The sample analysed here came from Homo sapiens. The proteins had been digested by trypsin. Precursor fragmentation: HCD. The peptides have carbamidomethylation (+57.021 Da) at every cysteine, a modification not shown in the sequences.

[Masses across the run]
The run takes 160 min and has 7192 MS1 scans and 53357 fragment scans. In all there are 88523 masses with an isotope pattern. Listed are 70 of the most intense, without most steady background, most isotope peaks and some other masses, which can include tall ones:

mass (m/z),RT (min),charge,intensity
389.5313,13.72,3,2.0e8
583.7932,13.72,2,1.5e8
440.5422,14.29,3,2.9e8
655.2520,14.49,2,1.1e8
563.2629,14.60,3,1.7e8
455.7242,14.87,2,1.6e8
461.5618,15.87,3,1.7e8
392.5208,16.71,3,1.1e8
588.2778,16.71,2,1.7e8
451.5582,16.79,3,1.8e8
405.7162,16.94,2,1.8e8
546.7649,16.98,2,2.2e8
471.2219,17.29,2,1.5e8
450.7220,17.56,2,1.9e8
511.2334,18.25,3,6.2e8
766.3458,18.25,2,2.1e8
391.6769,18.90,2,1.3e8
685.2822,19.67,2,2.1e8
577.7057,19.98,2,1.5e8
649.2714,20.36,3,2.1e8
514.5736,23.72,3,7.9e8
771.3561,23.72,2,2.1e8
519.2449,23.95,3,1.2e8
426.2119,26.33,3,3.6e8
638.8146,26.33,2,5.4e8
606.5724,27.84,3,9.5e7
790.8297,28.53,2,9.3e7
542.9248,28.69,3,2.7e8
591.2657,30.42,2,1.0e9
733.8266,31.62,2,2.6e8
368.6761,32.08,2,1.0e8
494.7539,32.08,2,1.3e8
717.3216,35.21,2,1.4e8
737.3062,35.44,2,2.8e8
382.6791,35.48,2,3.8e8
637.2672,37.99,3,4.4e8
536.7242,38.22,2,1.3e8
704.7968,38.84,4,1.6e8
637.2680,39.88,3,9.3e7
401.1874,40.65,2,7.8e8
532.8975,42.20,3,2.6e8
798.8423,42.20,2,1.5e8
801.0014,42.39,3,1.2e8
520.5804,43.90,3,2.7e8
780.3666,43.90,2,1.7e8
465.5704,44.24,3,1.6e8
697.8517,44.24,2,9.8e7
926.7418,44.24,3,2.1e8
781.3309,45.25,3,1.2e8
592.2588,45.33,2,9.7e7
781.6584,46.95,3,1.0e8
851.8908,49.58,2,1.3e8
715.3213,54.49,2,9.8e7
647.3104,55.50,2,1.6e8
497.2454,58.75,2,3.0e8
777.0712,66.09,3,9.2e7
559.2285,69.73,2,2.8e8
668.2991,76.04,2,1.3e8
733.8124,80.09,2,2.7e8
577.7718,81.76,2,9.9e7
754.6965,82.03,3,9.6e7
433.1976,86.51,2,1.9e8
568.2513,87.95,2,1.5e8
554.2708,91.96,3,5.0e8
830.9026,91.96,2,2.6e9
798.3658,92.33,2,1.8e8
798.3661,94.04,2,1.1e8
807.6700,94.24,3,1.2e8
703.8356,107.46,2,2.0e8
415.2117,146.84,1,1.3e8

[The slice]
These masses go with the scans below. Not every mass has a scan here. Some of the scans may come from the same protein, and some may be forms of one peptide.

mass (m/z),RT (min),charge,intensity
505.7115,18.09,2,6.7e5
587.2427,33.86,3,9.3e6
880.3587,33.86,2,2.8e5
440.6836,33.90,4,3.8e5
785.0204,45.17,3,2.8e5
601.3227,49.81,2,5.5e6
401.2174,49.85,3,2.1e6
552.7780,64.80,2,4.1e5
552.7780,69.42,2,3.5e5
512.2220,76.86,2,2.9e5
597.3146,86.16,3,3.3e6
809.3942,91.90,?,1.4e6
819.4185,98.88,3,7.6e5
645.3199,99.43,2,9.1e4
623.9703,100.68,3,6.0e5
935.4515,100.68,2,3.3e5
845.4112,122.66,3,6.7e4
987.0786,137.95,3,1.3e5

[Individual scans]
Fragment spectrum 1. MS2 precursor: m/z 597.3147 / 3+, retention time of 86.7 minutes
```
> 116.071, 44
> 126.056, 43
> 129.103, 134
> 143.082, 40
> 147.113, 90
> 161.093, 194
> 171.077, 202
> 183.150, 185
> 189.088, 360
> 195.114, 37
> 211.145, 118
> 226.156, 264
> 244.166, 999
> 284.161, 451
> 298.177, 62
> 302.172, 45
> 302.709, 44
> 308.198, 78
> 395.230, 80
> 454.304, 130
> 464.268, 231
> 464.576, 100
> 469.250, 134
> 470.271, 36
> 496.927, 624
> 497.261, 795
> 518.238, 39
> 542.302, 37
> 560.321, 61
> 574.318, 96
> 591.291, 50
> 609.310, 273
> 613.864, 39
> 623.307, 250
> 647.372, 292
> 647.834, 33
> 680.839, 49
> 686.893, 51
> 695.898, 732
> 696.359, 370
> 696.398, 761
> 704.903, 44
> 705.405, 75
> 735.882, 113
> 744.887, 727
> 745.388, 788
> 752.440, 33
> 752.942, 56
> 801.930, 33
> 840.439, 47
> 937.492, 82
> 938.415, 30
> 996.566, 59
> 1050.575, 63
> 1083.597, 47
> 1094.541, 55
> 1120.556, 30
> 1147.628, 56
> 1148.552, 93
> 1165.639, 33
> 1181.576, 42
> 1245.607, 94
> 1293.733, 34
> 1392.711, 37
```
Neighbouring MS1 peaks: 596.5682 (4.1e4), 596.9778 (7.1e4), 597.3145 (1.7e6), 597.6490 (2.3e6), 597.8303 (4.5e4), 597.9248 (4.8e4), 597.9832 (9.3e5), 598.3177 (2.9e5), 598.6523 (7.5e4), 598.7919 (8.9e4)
Peak annotations: 147.113 -> y1 +K, 244.166 -> y2 +P, 454.304 -> y4 +PI, 1094.541 -> y9, 1181.576 -> y10 +S, 591.291 -> y10++, 647.834 -> y11++ +I, 696.359 -> y12++ +P, 744.887 -> y13++ +P, 496.927 -> y13+++, 189.088 -> b2 +TS, 302.172 -> b3 +L, 696.398 -> b7, 129.103 -> y1-H2O, 226.156 -> y2-H2O, 996.566 -> y9-H3PO4, 1083.597 -> y10-H3PO4, 542.302 -> y10-H3PO4++, 1293.733 -> y12-H3PO4, 647.372 -> y12-H3PO4++, 695.898 -> y13-H3PO4++, 735.882 -> y13-H2O++, 752.440 -> y14-H3PO4++, 171.077 -> b2-H2O, 284.161 -> b3-H2O, 161.093 -> a2, 183.150 -> internal LP-CO, 195.114 -> internal PP, 211.145 -> internal LP, 298.177 -> internal SLP, 308.198 -> internal LPP, 395.230 -> internal SLPP, 497.261 -> y13+++ isotope, 745.388 -> y13++ isotope, 752.942 -> y14-H3PO4++ isotope
Leading candidate: TSLPPISPGRYS(ph)PIPK [highly likely, 95%]

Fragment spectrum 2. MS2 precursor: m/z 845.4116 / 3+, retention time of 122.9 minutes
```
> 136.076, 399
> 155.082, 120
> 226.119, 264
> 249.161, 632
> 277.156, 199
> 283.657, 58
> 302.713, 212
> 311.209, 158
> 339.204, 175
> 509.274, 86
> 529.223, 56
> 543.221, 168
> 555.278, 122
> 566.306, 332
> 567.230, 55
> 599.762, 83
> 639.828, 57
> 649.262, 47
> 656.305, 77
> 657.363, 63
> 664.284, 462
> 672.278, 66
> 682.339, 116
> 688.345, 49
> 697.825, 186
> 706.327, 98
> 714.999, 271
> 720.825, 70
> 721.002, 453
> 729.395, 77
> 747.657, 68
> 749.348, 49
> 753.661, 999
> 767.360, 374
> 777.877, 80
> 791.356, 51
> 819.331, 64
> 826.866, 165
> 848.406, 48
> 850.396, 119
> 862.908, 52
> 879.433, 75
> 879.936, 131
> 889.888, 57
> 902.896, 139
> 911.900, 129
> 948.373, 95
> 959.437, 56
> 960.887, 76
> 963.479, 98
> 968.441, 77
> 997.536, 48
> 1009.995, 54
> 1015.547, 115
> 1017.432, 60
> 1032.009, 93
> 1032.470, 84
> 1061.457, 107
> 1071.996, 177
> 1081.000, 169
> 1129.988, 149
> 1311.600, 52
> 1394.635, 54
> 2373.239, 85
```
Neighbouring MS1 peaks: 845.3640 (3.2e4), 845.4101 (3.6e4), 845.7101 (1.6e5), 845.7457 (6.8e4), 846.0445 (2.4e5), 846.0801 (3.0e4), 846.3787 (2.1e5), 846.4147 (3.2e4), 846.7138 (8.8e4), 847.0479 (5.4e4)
Peak annotations: 567.230 -> y5, 664.284 -> y6 +P, 848.406 -> y8 +AL, 657.363 -> b6, 1015.547 -> b10, 566.306 -> y6-H3PO4, 283.657 -> y6-H3PO4++, 959.437 -> y9-NH3, 997.536 -> b10-H2O
Leading candidate: FPEGLITGSLPASCQQALPPGS(ph)AR [about even, 60%]

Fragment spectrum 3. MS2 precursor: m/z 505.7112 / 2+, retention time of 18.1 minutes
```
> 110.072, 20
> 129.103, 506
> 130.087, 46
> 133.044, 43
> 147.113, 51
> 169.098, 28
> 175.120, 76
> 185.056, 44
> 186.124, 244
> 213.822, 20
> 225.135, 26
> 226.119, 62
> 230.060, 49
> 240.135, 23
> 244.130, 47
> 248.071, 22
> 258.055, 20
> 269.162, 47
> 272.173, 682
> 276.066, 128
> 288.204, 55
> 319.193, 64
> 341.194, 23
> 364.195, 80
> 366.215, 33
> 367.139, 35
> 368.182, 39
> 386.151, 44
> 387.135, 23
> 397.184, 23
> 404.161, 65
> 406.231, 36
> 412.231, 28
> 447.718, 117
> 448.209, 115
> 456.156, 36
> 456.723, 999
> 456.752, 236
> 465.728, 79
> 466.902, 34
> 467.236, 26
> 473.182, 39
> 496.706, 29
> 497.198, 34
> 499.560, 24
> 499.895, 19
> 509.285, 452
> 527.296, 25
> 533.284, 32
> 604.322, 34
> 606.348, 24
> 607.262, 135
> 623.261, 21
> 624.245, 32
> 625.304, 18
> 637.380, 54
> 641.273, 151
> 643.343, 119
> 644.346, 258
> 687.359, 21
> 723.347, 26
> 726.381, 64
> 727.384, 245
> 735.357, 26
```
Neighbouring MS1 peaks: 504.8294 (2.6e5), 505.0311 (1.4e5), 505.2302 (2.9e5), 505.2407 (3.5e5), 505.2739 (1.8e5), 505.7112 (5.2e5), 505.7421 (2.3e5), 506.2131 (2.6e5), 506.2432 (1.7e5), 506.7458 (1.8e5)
Peak annotations: 175.120 -> y1 +R, 272.173 -> y2 +P, 607.262 -> y5 +PAS(ph), 735.357 -> y6 +K, 368.182 -> y6++, 276.066 -> b2 +CD, 404.161 -> b3 +K, 341.194 -> y3-H3PO4, 412.231 -> y4-H3PO4, 509.285 -> y5-H3PO4, 637.380 -> y6-H3PO4, 319.193 -> y6-H3PO4++, 258.055 -> b2-H2O, 386.151 -> b3-H2O, 387.135 -> b3-NH3, 641.273 -> b6-H3PO4, 133.044 -> a1, 248.071 -> a2, 456.723 -> precursor-H3PO4++, 496.706 -> precursor-H2O++, 497.198 -> precursor-NH3++, 169.098 -> internal PA, 244.130 -> internal DK
Leading candidate: CDKPAS(ph)PR [almost certain, 99%]

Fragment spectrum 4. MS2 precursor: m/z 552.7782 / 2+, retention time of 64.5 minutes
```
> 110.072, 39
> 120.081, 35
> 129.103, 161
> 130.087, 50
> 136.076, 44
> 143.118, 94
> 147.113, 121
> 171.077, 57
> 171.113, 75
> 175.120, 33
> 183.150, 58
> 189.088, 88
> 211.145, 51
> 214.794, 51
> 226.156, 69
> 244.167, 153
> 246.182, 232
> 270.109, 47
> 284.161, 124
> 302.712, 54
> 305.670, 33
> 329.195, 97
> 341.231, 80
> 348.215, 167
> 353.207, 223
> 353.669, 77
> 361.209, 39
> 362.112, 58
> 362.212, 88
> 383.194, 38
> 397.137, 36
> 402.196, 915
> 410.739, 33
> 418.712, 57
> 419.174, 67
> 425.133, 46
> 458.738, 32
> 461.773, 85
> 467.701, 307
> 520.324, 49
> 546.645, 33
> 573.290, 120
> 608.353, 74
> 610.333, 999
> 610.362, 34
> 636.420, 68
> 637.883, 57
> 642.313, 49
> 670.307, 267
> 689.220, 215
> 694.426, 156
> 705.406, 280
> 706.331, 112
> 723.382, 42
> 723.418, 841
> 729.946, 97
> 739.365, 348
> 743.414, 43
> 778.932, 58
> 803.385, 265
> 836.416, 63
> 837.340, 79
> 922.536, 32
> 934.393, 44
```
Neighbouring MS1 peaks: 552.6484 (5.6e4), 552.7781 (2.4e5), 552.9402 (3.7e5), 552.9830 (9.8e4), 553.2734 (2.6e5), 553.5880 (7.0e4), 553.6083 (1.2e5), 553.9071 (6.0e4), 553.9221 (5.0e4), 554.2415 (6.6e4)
Against scan 1, the neutral mass is about 685.38 Da lighter. The peaks in common include scan 1's b2. Moved by the same mass, divided by the ion's charge: that scan's y12++ to 353.669 (y6++ here), y13++ to 402.196 (y7++ here).
Peak annotations: 175.120 -> y1 +R, 329.195 -> y3 +PG, 706.331 -> y6 +PIS(ph), 353.669 -> y6++, 803.385 -> y7 +P, 402.196 -> y7++, 458.738 -> y8++ +L, 189.088 -> b2 +TS, 608.353 -> y6-H3PO4, 705.406 -> y7-H3PO4, 353.207 -> y7-H3PO4++, 171.077 -> b2-H2O, 284.161 -> b3-H2O
Leading candidate: TSLPPIS(ph)PGR [almost certain, 99%]

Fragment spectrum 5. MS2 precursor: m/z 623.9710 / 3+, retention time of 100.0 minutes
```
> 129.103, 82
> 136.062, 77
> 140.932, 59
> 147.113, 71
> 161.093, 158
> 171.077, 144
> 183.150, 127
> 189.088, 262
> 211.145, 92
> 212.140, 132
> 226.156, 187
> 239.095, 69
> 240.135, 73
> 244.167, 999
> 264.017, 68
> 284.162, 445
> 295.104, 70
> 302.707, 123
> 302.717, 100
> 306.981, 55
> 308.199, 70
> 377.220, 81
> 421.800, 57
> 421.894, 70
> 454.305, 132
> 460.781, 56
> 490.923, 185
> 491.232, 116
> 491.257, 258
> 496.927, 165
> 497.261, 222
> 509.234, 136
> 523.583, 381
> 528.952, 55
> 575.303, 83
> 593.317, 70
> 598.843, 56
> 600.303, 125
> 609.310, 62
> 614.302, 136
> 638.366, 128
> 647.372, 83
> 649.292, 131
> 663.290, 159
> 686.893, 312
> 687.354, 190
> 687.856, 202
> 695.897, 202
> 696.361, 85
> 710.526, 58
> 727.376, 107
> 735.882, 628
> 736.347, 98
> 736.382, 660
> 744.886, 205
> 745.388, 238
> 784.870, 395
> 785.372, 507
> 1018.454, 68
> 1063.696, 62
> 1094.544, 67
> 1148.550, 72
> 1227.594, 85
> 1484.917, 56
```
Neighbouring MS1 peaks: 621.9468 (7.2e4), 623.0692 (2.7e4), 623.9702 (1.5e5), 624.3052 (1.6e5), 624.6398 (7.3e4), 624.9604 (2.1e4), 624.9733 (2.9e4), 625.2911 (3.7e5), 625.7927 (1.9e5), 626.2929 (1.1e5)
Against scan 1, this peptide measures about 79.97 Da heavier. Shared peaks include scan 1's b2, y1, y2, y4 and y9. Moved by the same mass, divided by the ion's charge: scan 1's y12++ to 736.347, y13++ to 784.870, y13+++ to 523.583.
Peak annotations: 147.113 -> y1 +K, 244.167 -> y2 +P, 454.305 -> y4 +PI, 1094.544 -> y9, 736.347 -> y12++ +PIS(ph), 784.870 -> y13++ +P, 523.583 -> y13+++, 189.088 -> b2 +TS, 129.103 -> y1-H2O, 226.156 -> y2-H2O, 687.354 -> y12-H3PO4++, 735.882 -> y13-H3PO4++, 171.077 -> b2-H2O, 284.162 -> b3-H2O, 161.093 -> a2, 308.199 -> internal LPP, 687.856 -> y12-H3PO4++ isotope, 736.382 -> y13-H3PO4++ isotope, 785.372 -> y13++ isotope
Leading candidate: TSLPPIS(ph)PGRYS(ph)PIPK [more likely than not, 80%]; alternatively TSLPPIS(ph)PGRY(ph)SPIPK [less likely, 5%]
Too few site-determining ions to place the modification firmly.

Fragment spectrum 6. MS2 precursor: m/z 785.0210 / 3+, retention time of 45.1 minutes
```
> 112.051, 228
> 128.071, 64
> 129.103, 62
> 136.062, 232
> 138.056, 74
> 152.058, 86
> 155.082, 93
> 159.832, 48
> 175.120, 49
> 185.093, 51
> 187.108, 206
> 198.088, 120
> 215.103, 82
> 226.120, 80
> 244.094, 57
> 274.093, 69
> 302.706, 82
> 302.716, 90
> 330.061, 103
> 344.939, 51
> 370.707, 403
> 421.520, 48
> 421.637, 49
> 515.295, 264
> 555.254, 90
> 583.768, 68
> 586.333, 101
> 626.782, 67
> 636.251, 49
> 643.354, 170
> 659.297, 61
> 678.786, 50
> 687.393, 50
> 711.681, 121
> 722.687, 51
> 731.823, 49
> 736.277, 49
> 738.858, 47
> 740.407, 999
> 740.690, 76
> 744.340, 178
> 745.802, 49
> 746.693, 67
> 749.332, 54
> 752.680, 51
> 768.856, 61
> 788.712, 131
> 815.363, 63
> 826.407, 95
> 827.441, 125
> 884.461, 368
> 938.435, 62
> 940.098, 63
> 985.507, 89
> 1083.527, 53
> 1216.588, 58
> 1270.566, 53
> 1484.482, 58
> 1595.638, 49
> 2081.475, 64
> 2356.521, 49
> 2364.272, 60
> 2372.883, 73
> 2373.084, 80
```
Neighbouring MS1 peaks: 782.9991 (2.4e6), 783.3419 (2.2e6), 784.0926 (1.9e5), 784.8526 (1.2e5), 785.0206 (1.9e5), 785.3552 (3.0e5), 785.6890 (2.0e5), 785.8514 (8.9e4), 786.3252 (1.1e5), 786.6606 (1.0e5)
Peak annotations: 175.120 -> y1 +R, 515.295 -> y5, 586.333 -> y6 +A, 643.354 -> y7 +G, 740.407 -> y8 +P, 370.707 -> y8++, 827.441 -> y9 +S, 884.461 -> y10 +G, 985.507 -> y11 +T, 1216.588 -> y14 +SGS, 636.251 -> b5, 938.435 -> b9-H3PO4, 1270.566 -> b13-H3PO4, 1595.638 -> b16-H2O, 155.082 -> internal PG, 185.093 -> internal SP, 226.120 -> internal PQ
Leading candidate: SS(ph)PQRDGLDTSGSTGSPGAPTAAR [more likely than not, 65%]; alternatively S(ph)SPQRDGLDTSGSTGSPGAPTAAR [less likely, 25%]
Too few site-determining ions to place the modification firmly.

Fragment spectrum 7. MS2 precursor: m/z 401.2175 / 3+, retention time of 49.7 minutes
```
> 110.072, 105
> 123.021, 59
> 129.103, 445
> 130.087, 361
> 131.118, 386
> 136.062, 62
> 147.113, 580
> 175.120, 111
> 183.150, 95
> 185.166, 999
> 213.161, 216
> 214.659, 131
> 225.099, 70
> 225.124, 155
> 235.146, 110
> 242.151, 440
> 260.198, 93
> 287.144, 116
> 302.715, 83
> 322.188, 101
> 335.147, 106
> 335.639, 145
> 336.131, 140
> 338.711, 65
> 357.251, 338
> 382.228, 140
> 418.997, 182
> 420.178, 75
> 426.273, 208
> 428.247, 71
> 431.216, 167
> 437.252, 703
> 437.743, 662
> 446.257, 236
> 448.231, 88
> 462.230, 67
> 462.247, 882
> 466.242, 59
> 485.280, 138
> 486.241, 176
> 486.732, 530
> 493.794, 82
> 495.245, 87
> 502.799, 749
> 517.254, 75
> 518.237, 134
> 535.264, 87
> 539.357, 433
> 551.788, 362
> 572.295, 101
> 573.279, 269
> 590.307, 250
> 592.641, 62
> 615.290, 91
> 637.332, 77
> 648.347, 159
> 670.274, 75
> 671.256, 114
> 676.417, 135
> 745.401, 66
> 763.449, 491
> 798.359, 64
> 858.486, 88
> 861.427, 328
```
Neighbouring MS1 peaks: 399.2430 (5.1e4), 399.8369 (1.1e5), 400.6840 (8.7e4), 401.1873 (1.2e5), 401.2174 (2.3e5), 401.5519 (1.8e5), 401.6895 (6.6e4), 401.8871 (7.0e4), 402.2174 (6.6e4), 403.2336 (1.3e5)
Peak annotations: 147.113 -> y1 +K, 260.198 -> y2 +L, 357.251 -> y3 +P, 637.332 -> y5 +IS(ph), 861.427 -> y7 +SH, 431.216 -> y7++, 495.245 -> y8++ +Q, 551.788 -> y9++ +L, 213.161 -> b2 +VL, 428.247 -> b4 +QS, 129.103 -> y1-H2O, 130.087 -> y1-NH3, 426.273 -> y4-H3PO4, 539.357 -> y5-H3PO4, 676.417 -> y6-H3PO4, 338.711 -> y6-H3PO4++, 763.449 -> y7-H3PO4, 382.228 -> y7-H3PO4++, 446.257 -> y8-H3PO4++, 486.241 -> y8-H2O++, 486.732 -> y8-NH3++, 502.799 -> y9-H3PO4++, 185.166 -> a2, 225.099 -> internal SH, 242.151 -> internal LQ, 466.242 -> internal LQSH, 110.072 -> immonium H
Leading candidate: VLQSHIS(ph)PLK [almost certain, 99%]

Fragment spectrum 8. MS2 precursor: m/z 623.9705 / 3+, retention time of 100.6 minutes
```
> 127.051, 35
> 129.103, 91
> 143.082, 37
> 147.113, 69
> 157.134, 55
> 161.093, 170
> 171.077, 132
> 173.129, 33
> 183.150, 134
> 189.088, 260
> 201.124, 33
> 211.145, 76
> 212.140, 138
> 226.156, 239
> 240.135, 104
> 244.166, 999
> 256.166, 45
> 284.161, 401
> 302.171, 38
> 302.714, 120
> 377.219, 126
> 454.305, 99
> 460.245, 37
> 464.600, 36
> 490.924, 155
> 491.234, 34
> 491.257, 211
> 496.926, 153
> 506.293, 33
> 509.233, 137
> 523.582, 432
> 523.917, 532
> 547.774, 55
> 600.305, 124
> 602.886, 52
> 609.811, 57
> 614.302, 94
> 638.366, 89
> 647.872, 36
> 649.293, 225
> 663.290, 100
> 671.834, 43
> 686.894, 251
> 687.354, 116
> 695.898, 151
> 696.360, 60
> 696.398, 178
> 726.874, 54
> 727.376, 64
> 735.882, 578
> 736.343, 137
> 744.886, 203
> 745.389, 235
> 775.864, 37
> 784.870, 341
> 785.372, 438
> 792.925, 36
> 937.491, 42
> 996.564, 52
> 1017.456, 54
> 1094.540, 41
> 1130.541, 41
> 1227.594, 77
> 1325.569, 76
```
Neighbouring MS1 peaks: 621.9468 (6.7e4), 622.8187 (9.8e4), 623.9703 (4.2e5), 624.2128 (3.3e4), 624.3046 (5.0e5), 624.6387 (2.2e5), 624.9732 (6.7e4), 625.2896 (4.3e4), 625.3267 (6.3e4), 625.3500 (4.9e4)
Relative to scan 1, this peptide measures about 79.97 Da heavier. Recurring here: that scan's b2, b3, y1, y2, y4 and y9. Moved by the same mass, divided by the ion's charge: that scan's y12++ to 736.343, y13++ to 784.870, y13+++ to 523.582.
Peak annotations: 147.113 -> y1 +K, 244.166 -> y2 +P, 454.305 -> y4 +PI, 1094.540 -> y9, 547.774 -> y9++, 736.343 -> y12++ +PIS(ph), 784.870 -> y13++ +P, 523.582 -> y13+++, 189.088 -> b2 +TS, 302.171 -> b3 +L, 129.103 -> y1-H2O, 226.156 -> y2-H2O, 996.564 -> y9-H3PO4, 687.354 -> y12-H3PO4++, 735.882 -> y13-H3PO4++, 775.864 -> y13-H2O++, 171.077 -> b2-H2O, 284.161 -> b3-H2O, 161.093 -> a2, 523.917 -> y13+++ isotope, 785.372 -> y13++ isotope
Leading candidate: TSLPPIS(ph)PGRYS(ph)PIPK [highly likely, 90%]

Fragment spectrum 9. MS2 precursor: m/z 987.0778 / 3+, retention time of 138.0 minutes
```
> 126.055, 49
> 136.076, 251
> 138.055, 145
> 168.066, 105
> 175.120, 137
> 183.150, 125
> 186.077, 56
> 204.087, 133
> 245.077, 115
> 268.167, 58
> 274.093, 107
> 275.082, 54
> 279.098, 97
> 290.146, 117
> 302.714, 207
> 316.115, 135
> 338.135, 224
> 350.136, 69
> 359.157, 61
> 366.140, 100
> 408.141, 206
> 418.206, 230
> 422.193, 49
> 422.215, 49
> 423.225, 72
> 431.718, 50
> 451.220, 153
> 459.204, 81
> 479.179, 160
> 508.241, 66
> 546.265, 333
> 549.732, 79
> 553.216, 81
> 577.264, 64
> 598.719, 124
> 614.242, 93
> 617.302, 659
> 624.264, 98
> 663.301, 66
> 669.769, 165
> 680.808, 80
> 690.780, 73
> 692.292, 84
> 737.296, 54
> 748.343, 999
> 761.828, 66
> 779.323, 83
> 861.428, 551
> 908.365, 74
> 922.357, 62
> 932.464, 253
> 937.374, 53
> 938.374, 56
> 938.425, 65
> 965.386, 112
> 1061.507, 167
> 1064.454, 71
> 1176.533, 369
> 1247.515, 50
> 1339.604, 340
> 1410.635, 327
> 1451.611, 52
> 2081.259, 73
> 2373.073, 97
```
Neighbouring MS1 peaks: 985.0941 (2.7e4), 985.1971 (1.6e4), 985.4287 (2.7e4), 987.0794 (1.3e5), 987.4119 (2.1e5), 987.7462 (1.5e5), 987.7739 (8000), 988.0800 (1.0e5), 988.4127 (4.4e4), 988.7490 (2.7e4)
Peak annotations: 175.120 -> y1 +R, 290.146 -> y2 +D, 418.206 -> y3 +Q, 546.265 -> y4 +Q, 617.302 -> y5 +A, 748.343 -> y6 +M, 861.428 -> y7 +I, 932.464 -> y8 +A, 1061.507 -> y9 +E, 1176.533 -> y10 +D, 1339.604 -> y11 +Y, 1410.635 -> y12 +A, 338.135 -> b3 +(pyro)-QEP, 451.220 -> b4 +L, 508.241 -> b5 +G, 422.215 -> y7-H2O++, 577.264 -> b6-H3PO4, 692.292 -> b7-H3PO4, 779.323 -> b8-H3PO4, 908.365 -> b9-H3PO4, 965.386 -> b10-H3PO4, 1064.454 -> b11-H3PO4, 1451.611 -> b14-H3PO4, 423.225 -> a4, 245.077 -> internal DE, 268.167 -> internal PLG, 275.082 -> internal NC, 279.098 -> internal YD, 316.115 -> internal DEA, 350.136 -> internal AYD, 408.141 -> internal YDE, 459.204 -> internal NCLA, 479.179 -> internal AYDE, 136.076 -> immonium Y
Leading candidate: (pyro)-QEPLGS(ph)DSEGVNCLAYDEAIMAQQDR [more likely than not, 70%]; alternatively (pyro)-QEPLGSDS(ph)EGVNCLAYDEAIMAQQDR [less likely, 30%]
Too few site-determining ions to place the modification firmly.

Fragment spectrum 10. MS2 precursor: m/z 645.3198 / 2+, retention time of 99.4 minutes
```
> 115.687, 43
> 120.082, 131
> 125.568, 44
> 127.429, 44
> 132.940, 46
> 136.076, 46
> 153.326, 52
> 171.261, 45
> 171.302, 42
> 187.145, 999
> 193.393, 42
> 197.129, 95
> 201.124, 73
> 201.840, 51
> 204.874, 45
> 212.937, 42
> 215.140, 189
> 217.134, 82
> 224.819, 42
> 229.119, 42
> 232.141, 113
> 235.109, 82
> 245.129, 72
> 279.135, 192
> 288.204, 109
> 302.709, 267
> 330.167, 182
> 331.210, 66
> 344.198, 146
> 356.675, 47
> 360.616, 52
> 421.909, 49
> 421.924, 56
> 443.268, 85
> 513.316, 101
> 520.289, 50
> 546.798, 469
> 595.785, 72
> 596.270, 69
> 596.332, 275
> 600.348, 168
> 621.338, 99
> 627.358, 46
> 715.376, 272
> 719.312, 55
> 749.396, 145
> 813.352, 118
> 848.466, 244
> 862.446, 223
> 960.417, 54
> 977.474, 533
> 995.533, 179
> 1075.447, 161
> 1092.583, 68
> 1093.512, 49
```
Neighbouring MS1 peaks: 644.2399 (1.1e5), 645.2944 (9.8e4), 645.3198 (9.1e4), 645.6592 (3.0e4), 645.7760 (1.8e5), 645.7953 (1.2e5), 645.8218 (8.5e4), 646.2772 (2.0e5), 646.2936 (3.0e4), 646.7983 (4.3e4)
Peak annotations: 288.204 -> y2 +LR, 719.312 -> y5 +TYS(ph), 1093.512 -> y8 +FVQ, 595.785 -> y9++ +P, 197.129 -> b2 +VP, 344.198 -> b3 +F, 443.268 -> b4 +V, 520.289 -> y4-H3PO4, 621.338 -> y5-H3PO4, 749.396 -> y6-H3PO4, 848.466 -> y7-H3PO4, 995.533 -> y8-H3PO4, 1092.583 -> y9-H3PO4, 546.798 -> y9-H3PO4++, 596.332 -> precursor-H3PO4++, 120.082 -> immonium F, 136.076 -> immonium Y
Leading candidate: VPFVQTYS(ph)LR [highly likely, 90%]; alternatively VPFVQT(ph)YSLR [less likely, 10%]
Too few site-determining ions to place the modification firmly.

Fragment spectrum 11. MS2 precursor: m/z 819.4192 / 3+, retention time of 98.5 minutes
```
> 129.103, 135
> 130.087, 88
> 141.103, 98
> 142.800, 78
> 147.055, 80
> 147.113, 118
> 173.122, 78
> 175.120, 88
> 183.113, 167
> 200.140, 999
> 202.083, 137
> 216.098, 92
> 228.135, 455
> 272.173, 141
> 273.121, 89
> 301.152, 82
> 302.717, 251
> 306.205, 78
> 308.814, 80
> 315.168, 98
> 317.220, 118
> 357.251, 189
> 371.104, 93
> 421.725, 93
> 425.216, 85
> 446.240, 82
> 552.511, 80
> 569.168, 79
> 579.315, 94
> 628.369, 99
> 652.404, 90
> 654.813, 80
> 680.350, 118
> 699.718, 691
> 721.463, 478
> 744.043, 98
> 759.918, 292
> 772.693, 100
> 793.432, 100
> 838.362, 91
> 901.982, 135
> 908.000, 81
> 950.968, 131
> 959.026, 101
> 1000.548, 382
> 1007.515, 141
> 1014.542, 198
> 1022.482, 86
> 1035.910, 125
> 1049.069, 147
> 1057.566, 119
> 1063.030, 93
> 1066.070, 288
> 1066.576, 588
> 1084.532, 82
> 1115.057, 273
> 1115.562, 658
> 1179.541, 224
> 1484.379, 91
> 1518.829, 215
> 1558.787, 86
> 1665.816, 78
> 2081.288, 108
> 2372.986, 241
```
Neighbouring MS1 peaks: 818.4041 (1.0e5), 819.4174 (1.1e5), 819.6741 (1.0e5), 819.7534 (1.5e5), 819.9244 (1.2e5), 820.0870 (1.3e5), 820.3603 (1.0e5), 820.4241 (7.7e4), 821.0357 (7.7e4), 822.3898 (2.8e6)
Peak annotations: 147.113 -> y1 +K, 357.251 -> y3 +PL, 1558.787 -> y13, 950.968 -> y16++ +ENV, 1007.515 -> y17++ +I, 1115.057 -> y19++ +SQ, 228.135 -> b2 +NL, 315.168 -> b3 +S, 129.103 -> y1-H2O, 130.087 -> y1-NH3, 901.982 -> y16-H3PO4++, 1063.030 -> y18-NH3++, 1066.070 -> y19-H3PO4++, 425.216 -> b4-H2O, 1665.816 -> b15-NH3, 200.140 -> a2, 1066.576 -> y19-H3PO4++ isotope, 1115.562 -> y19++ isotope
Leading candidate: NLSQIENVHGYVLQSHIS(ph)PLK [about even, 60%]; alternatively NLSQIENVHGYVLQS(ph)HISPLK [less likely, 25%]
Too few site-determining ions to place the modification firmly.

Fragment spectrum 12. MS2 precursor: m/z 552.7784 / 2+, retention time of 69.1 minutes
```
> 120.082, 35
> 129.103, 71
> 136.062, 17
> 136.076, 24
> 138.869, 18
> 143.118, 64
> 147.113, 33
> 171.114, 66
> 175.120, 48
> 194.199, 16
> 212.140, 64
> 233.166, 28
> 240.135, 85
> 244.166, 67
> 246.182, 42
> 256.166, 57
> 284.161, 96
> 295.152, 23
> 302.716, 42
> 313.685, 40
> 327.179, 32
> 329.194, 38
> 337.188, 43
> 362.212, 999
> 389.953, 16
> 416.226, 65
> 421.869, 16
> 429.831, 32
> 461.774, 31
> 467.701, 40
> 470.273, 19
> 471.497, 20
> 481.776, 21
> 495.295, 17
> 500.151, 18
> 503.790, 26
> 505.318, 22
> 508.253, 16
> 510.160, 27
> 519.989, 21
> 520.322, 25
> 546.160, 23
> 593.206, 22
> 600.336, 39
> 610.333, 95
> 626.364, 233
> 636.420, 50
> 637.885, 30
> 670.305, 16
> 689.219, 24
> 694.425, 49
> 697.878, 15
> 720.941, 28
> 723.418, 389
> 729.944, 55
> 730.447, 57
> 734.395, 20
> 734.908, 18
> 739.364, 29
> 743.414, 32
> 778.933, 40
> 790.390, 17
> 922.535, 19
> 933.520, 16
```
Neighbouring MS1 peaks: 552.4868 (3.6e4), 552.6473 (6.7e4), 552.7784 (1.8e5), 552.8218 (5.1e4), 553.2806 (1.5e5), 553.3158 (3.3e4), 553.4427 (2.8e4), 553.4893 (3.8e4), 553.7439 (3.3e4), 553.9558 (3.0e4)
Peak annotations: 175.120 -> y1 +R, 329.194 -> y3 +PG, 416.226 -> y4 +S, 626.364 -> y6 +PI, 313.685 -> y6++, 723.418 -> y7 +P, 362.212 -> y7++, 284.161 -> b3-H3PO4, 503.790 -> precursor-H3PO4++
Leading candidate: TS(ph)LPPISPGR [more likely than not, 65%]; alternatively T(ph)SLPPISPGR [less likely, 30%]
Too few site-determining ions to place the modification firmly.

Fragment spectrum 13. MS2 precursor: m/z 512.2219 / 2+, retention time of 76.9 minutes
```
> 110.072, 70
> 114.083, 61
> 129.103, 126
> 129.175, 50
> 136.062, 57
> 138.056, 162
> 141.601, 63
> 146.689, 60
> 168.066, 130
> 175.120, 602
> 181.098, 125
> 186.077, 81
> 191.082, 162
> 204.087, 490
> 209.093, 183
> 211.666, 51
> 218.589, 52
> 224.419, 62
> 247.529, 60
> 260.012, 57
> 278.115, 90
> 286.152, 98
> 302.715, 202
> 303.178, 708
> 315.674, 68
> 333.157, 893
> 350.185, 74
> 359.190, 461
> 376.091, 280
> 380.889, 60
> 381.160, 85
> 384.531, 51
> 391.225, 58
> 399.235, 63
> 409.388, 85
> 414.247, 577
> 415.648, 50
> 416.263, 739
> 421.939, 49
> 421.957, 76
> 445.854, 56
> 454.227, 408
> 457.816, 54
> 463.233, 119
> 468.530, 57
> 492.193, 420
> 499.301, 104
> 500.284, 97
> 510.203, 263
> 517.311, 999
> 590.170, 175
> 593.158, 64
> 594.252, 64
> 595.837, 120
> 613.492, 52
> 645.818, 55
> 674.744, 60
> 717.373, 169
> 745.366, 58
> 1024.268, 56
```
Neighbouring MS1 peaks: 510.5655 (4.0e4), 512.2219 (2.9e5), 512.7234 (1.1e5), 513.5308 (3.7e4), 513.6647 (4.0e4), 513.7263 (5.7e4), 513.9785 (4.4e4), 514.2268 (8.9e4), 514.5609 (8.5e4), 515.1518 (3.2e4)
Peak annotations: 175.120 -> y1 +R, 303.178 -> y2 +Q, 416.263 -> y3 +L, 517.311 -> y4 +T, 209.093 -> b2 +(pyro)-QP, 376.091 -> b3 +S(ph), 286.152 -> y2-NH3, 399.235 -> y3-NH3, 499.301 -> y4-H2O, 500.284 -> y4-NH3, 315.674 -> y5-H2O++, 717.373 -> y6-H3PO4, 359.190 -> y6-H3PO4++, 191.082 -> b2-H2O, 278.115 -> b3-H3PO4, 510.203 -> b5-H3PO4, 590.170 -> b5-H2O, 181.098 -> a2, 463.233 -> precursor-H3PO4++
Leading candidate: (pyro)-QPS(ph)MTLQR [almost certain, 99%]

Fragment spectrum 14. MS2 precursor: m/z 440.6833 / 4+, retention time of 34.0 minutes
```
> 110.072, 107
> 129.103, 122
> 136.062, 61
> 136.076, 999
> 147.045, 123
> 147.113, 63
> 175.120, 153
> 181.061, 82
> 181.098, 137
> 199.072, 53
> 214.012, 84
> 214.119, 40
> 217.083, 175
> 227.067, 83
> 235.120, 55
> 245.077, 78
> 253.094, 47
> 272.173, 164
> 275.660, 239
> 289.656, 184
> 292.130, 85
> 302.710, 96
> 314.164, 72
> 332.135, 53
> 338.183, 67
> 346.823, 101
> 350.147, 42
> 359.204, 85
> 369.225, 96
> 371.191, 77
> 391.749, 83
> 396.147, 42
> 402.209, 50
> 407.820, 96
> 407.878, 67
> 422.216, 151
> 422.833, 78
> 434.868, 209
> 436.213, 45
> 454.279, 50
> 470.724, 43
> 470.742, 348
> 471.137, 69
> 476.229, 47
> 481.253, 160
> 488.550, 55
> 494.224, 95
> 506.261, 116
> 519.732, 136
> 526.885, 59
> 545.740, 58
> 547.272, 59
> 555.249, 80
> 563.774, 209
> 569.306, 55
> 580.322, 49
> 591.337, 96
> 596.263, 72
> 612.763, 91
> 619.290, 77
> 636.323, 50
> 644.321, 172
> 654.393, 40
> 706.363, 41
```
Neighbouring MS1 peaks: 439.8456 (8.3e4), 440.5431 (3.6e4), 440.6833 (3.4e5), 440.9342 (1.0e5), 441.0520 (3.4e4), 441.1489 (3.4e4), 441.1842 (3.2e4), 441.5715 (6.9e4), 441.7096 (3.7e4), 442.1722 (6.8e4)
Peak annotations: 175.120 -> y1 +R, 272.173 -> y2 +P, 519.732 -> y8++, 346.823 -> y8+++, 555.249 -> y9++ +A, 612.763 -> y10++ +D, 292.130 -> b2 +YQ, 454.279 -> y4-H3PO4, 591.337 -> y5-H3PO4, 706.363 -> y6-H3PO4, 422.216 -> y7-H3PO4++, 470.742 -> y8-H3PO4++, 506.261 -> y9-H3PO4++, 563.774 -> y10-H3PO4++, 217.083 -> internal DE-CO, 227.067 -> internal DE-H2O, 235.120 -> internal PH, 245.077 -> internal DE, 253.094 -> internal HD, 350.147 -> internal PHD, 110.072 -> immonium H, 136.076 -> immonium Y
Leading candidate: YQDEDAPHDHS(ph)LPR [almost certain, 99%]

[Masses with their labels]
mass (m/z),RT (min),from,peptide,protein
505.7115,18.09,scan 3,CDKPAS(ph)PR,DLG2
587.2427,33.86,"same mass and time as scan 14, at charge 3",YQDEDAPHDHS(ph)LPR,DLG2
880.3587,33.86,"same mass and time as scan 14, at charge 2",YQDEDAPHDHS(ph)LPR,DLG2
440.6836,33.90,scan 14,YQDEDAPHDHS(ph)LPR,DLG2
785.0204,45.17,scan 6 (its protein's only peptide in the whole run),SS(ph)PQRDGLDTSGSTGSPGAPTAAR (site uncertain),S1PR5 (rests on one peptide)
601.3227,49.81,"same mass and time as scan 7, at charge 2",VLQSHIS(ph)PLK,DLG2
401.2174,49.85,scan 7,VLQSHIS(ph)PLK,DLG2
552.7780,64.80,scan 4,TSLPPIS(ph)PGR,DLG2
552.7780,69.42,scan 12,TS(ph)LPPISPGR (site uncertain),DLG2
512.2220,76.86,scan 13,(pyro)-QPS(ph)MTLQR,DLG2
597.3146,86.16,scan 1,TSLPPISPGRYS(ph)PIPK,DLG2
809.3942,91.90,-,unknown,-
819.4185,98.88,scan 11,NLSQIENVHGYVLQSHIS(ph)PLK (site uncertain),DLG2
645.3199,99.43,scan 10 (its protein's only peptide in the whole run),VPFVQTYS(ph)LR (site uncertain),PDE4DIP (or a close relative) (rests on one peptide)
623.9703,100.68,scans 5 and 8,TSLPPIS(ph)PGRYS(ph)PIPK,DLG2
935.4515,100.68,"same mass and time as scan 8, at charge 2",TSLPPIS(ph)PGRYS(ph)PIPK,DLG2
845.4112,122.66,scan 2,FPEGLITGSLPASCQQALPPGS(ph)AR (uncertain),"CEP41, if the peptide is right"
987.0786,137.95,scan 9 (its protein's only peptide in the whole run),(pyro)-QEPLGS(ph)DSEGVNCLAYDEAIMAQQDR (site uncertain),OTUB1 (rests on one peptide)

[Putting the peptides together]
- Scans 1, 3, 4, 5, 7, 8, 11, 12, 13 and 14: 7 peptides of Disks large homolog 2 (DLG2, Q15700). These scans cover residues 18-31, 48-68, 317-332, 355-362 and 404-411 of its 870 residues.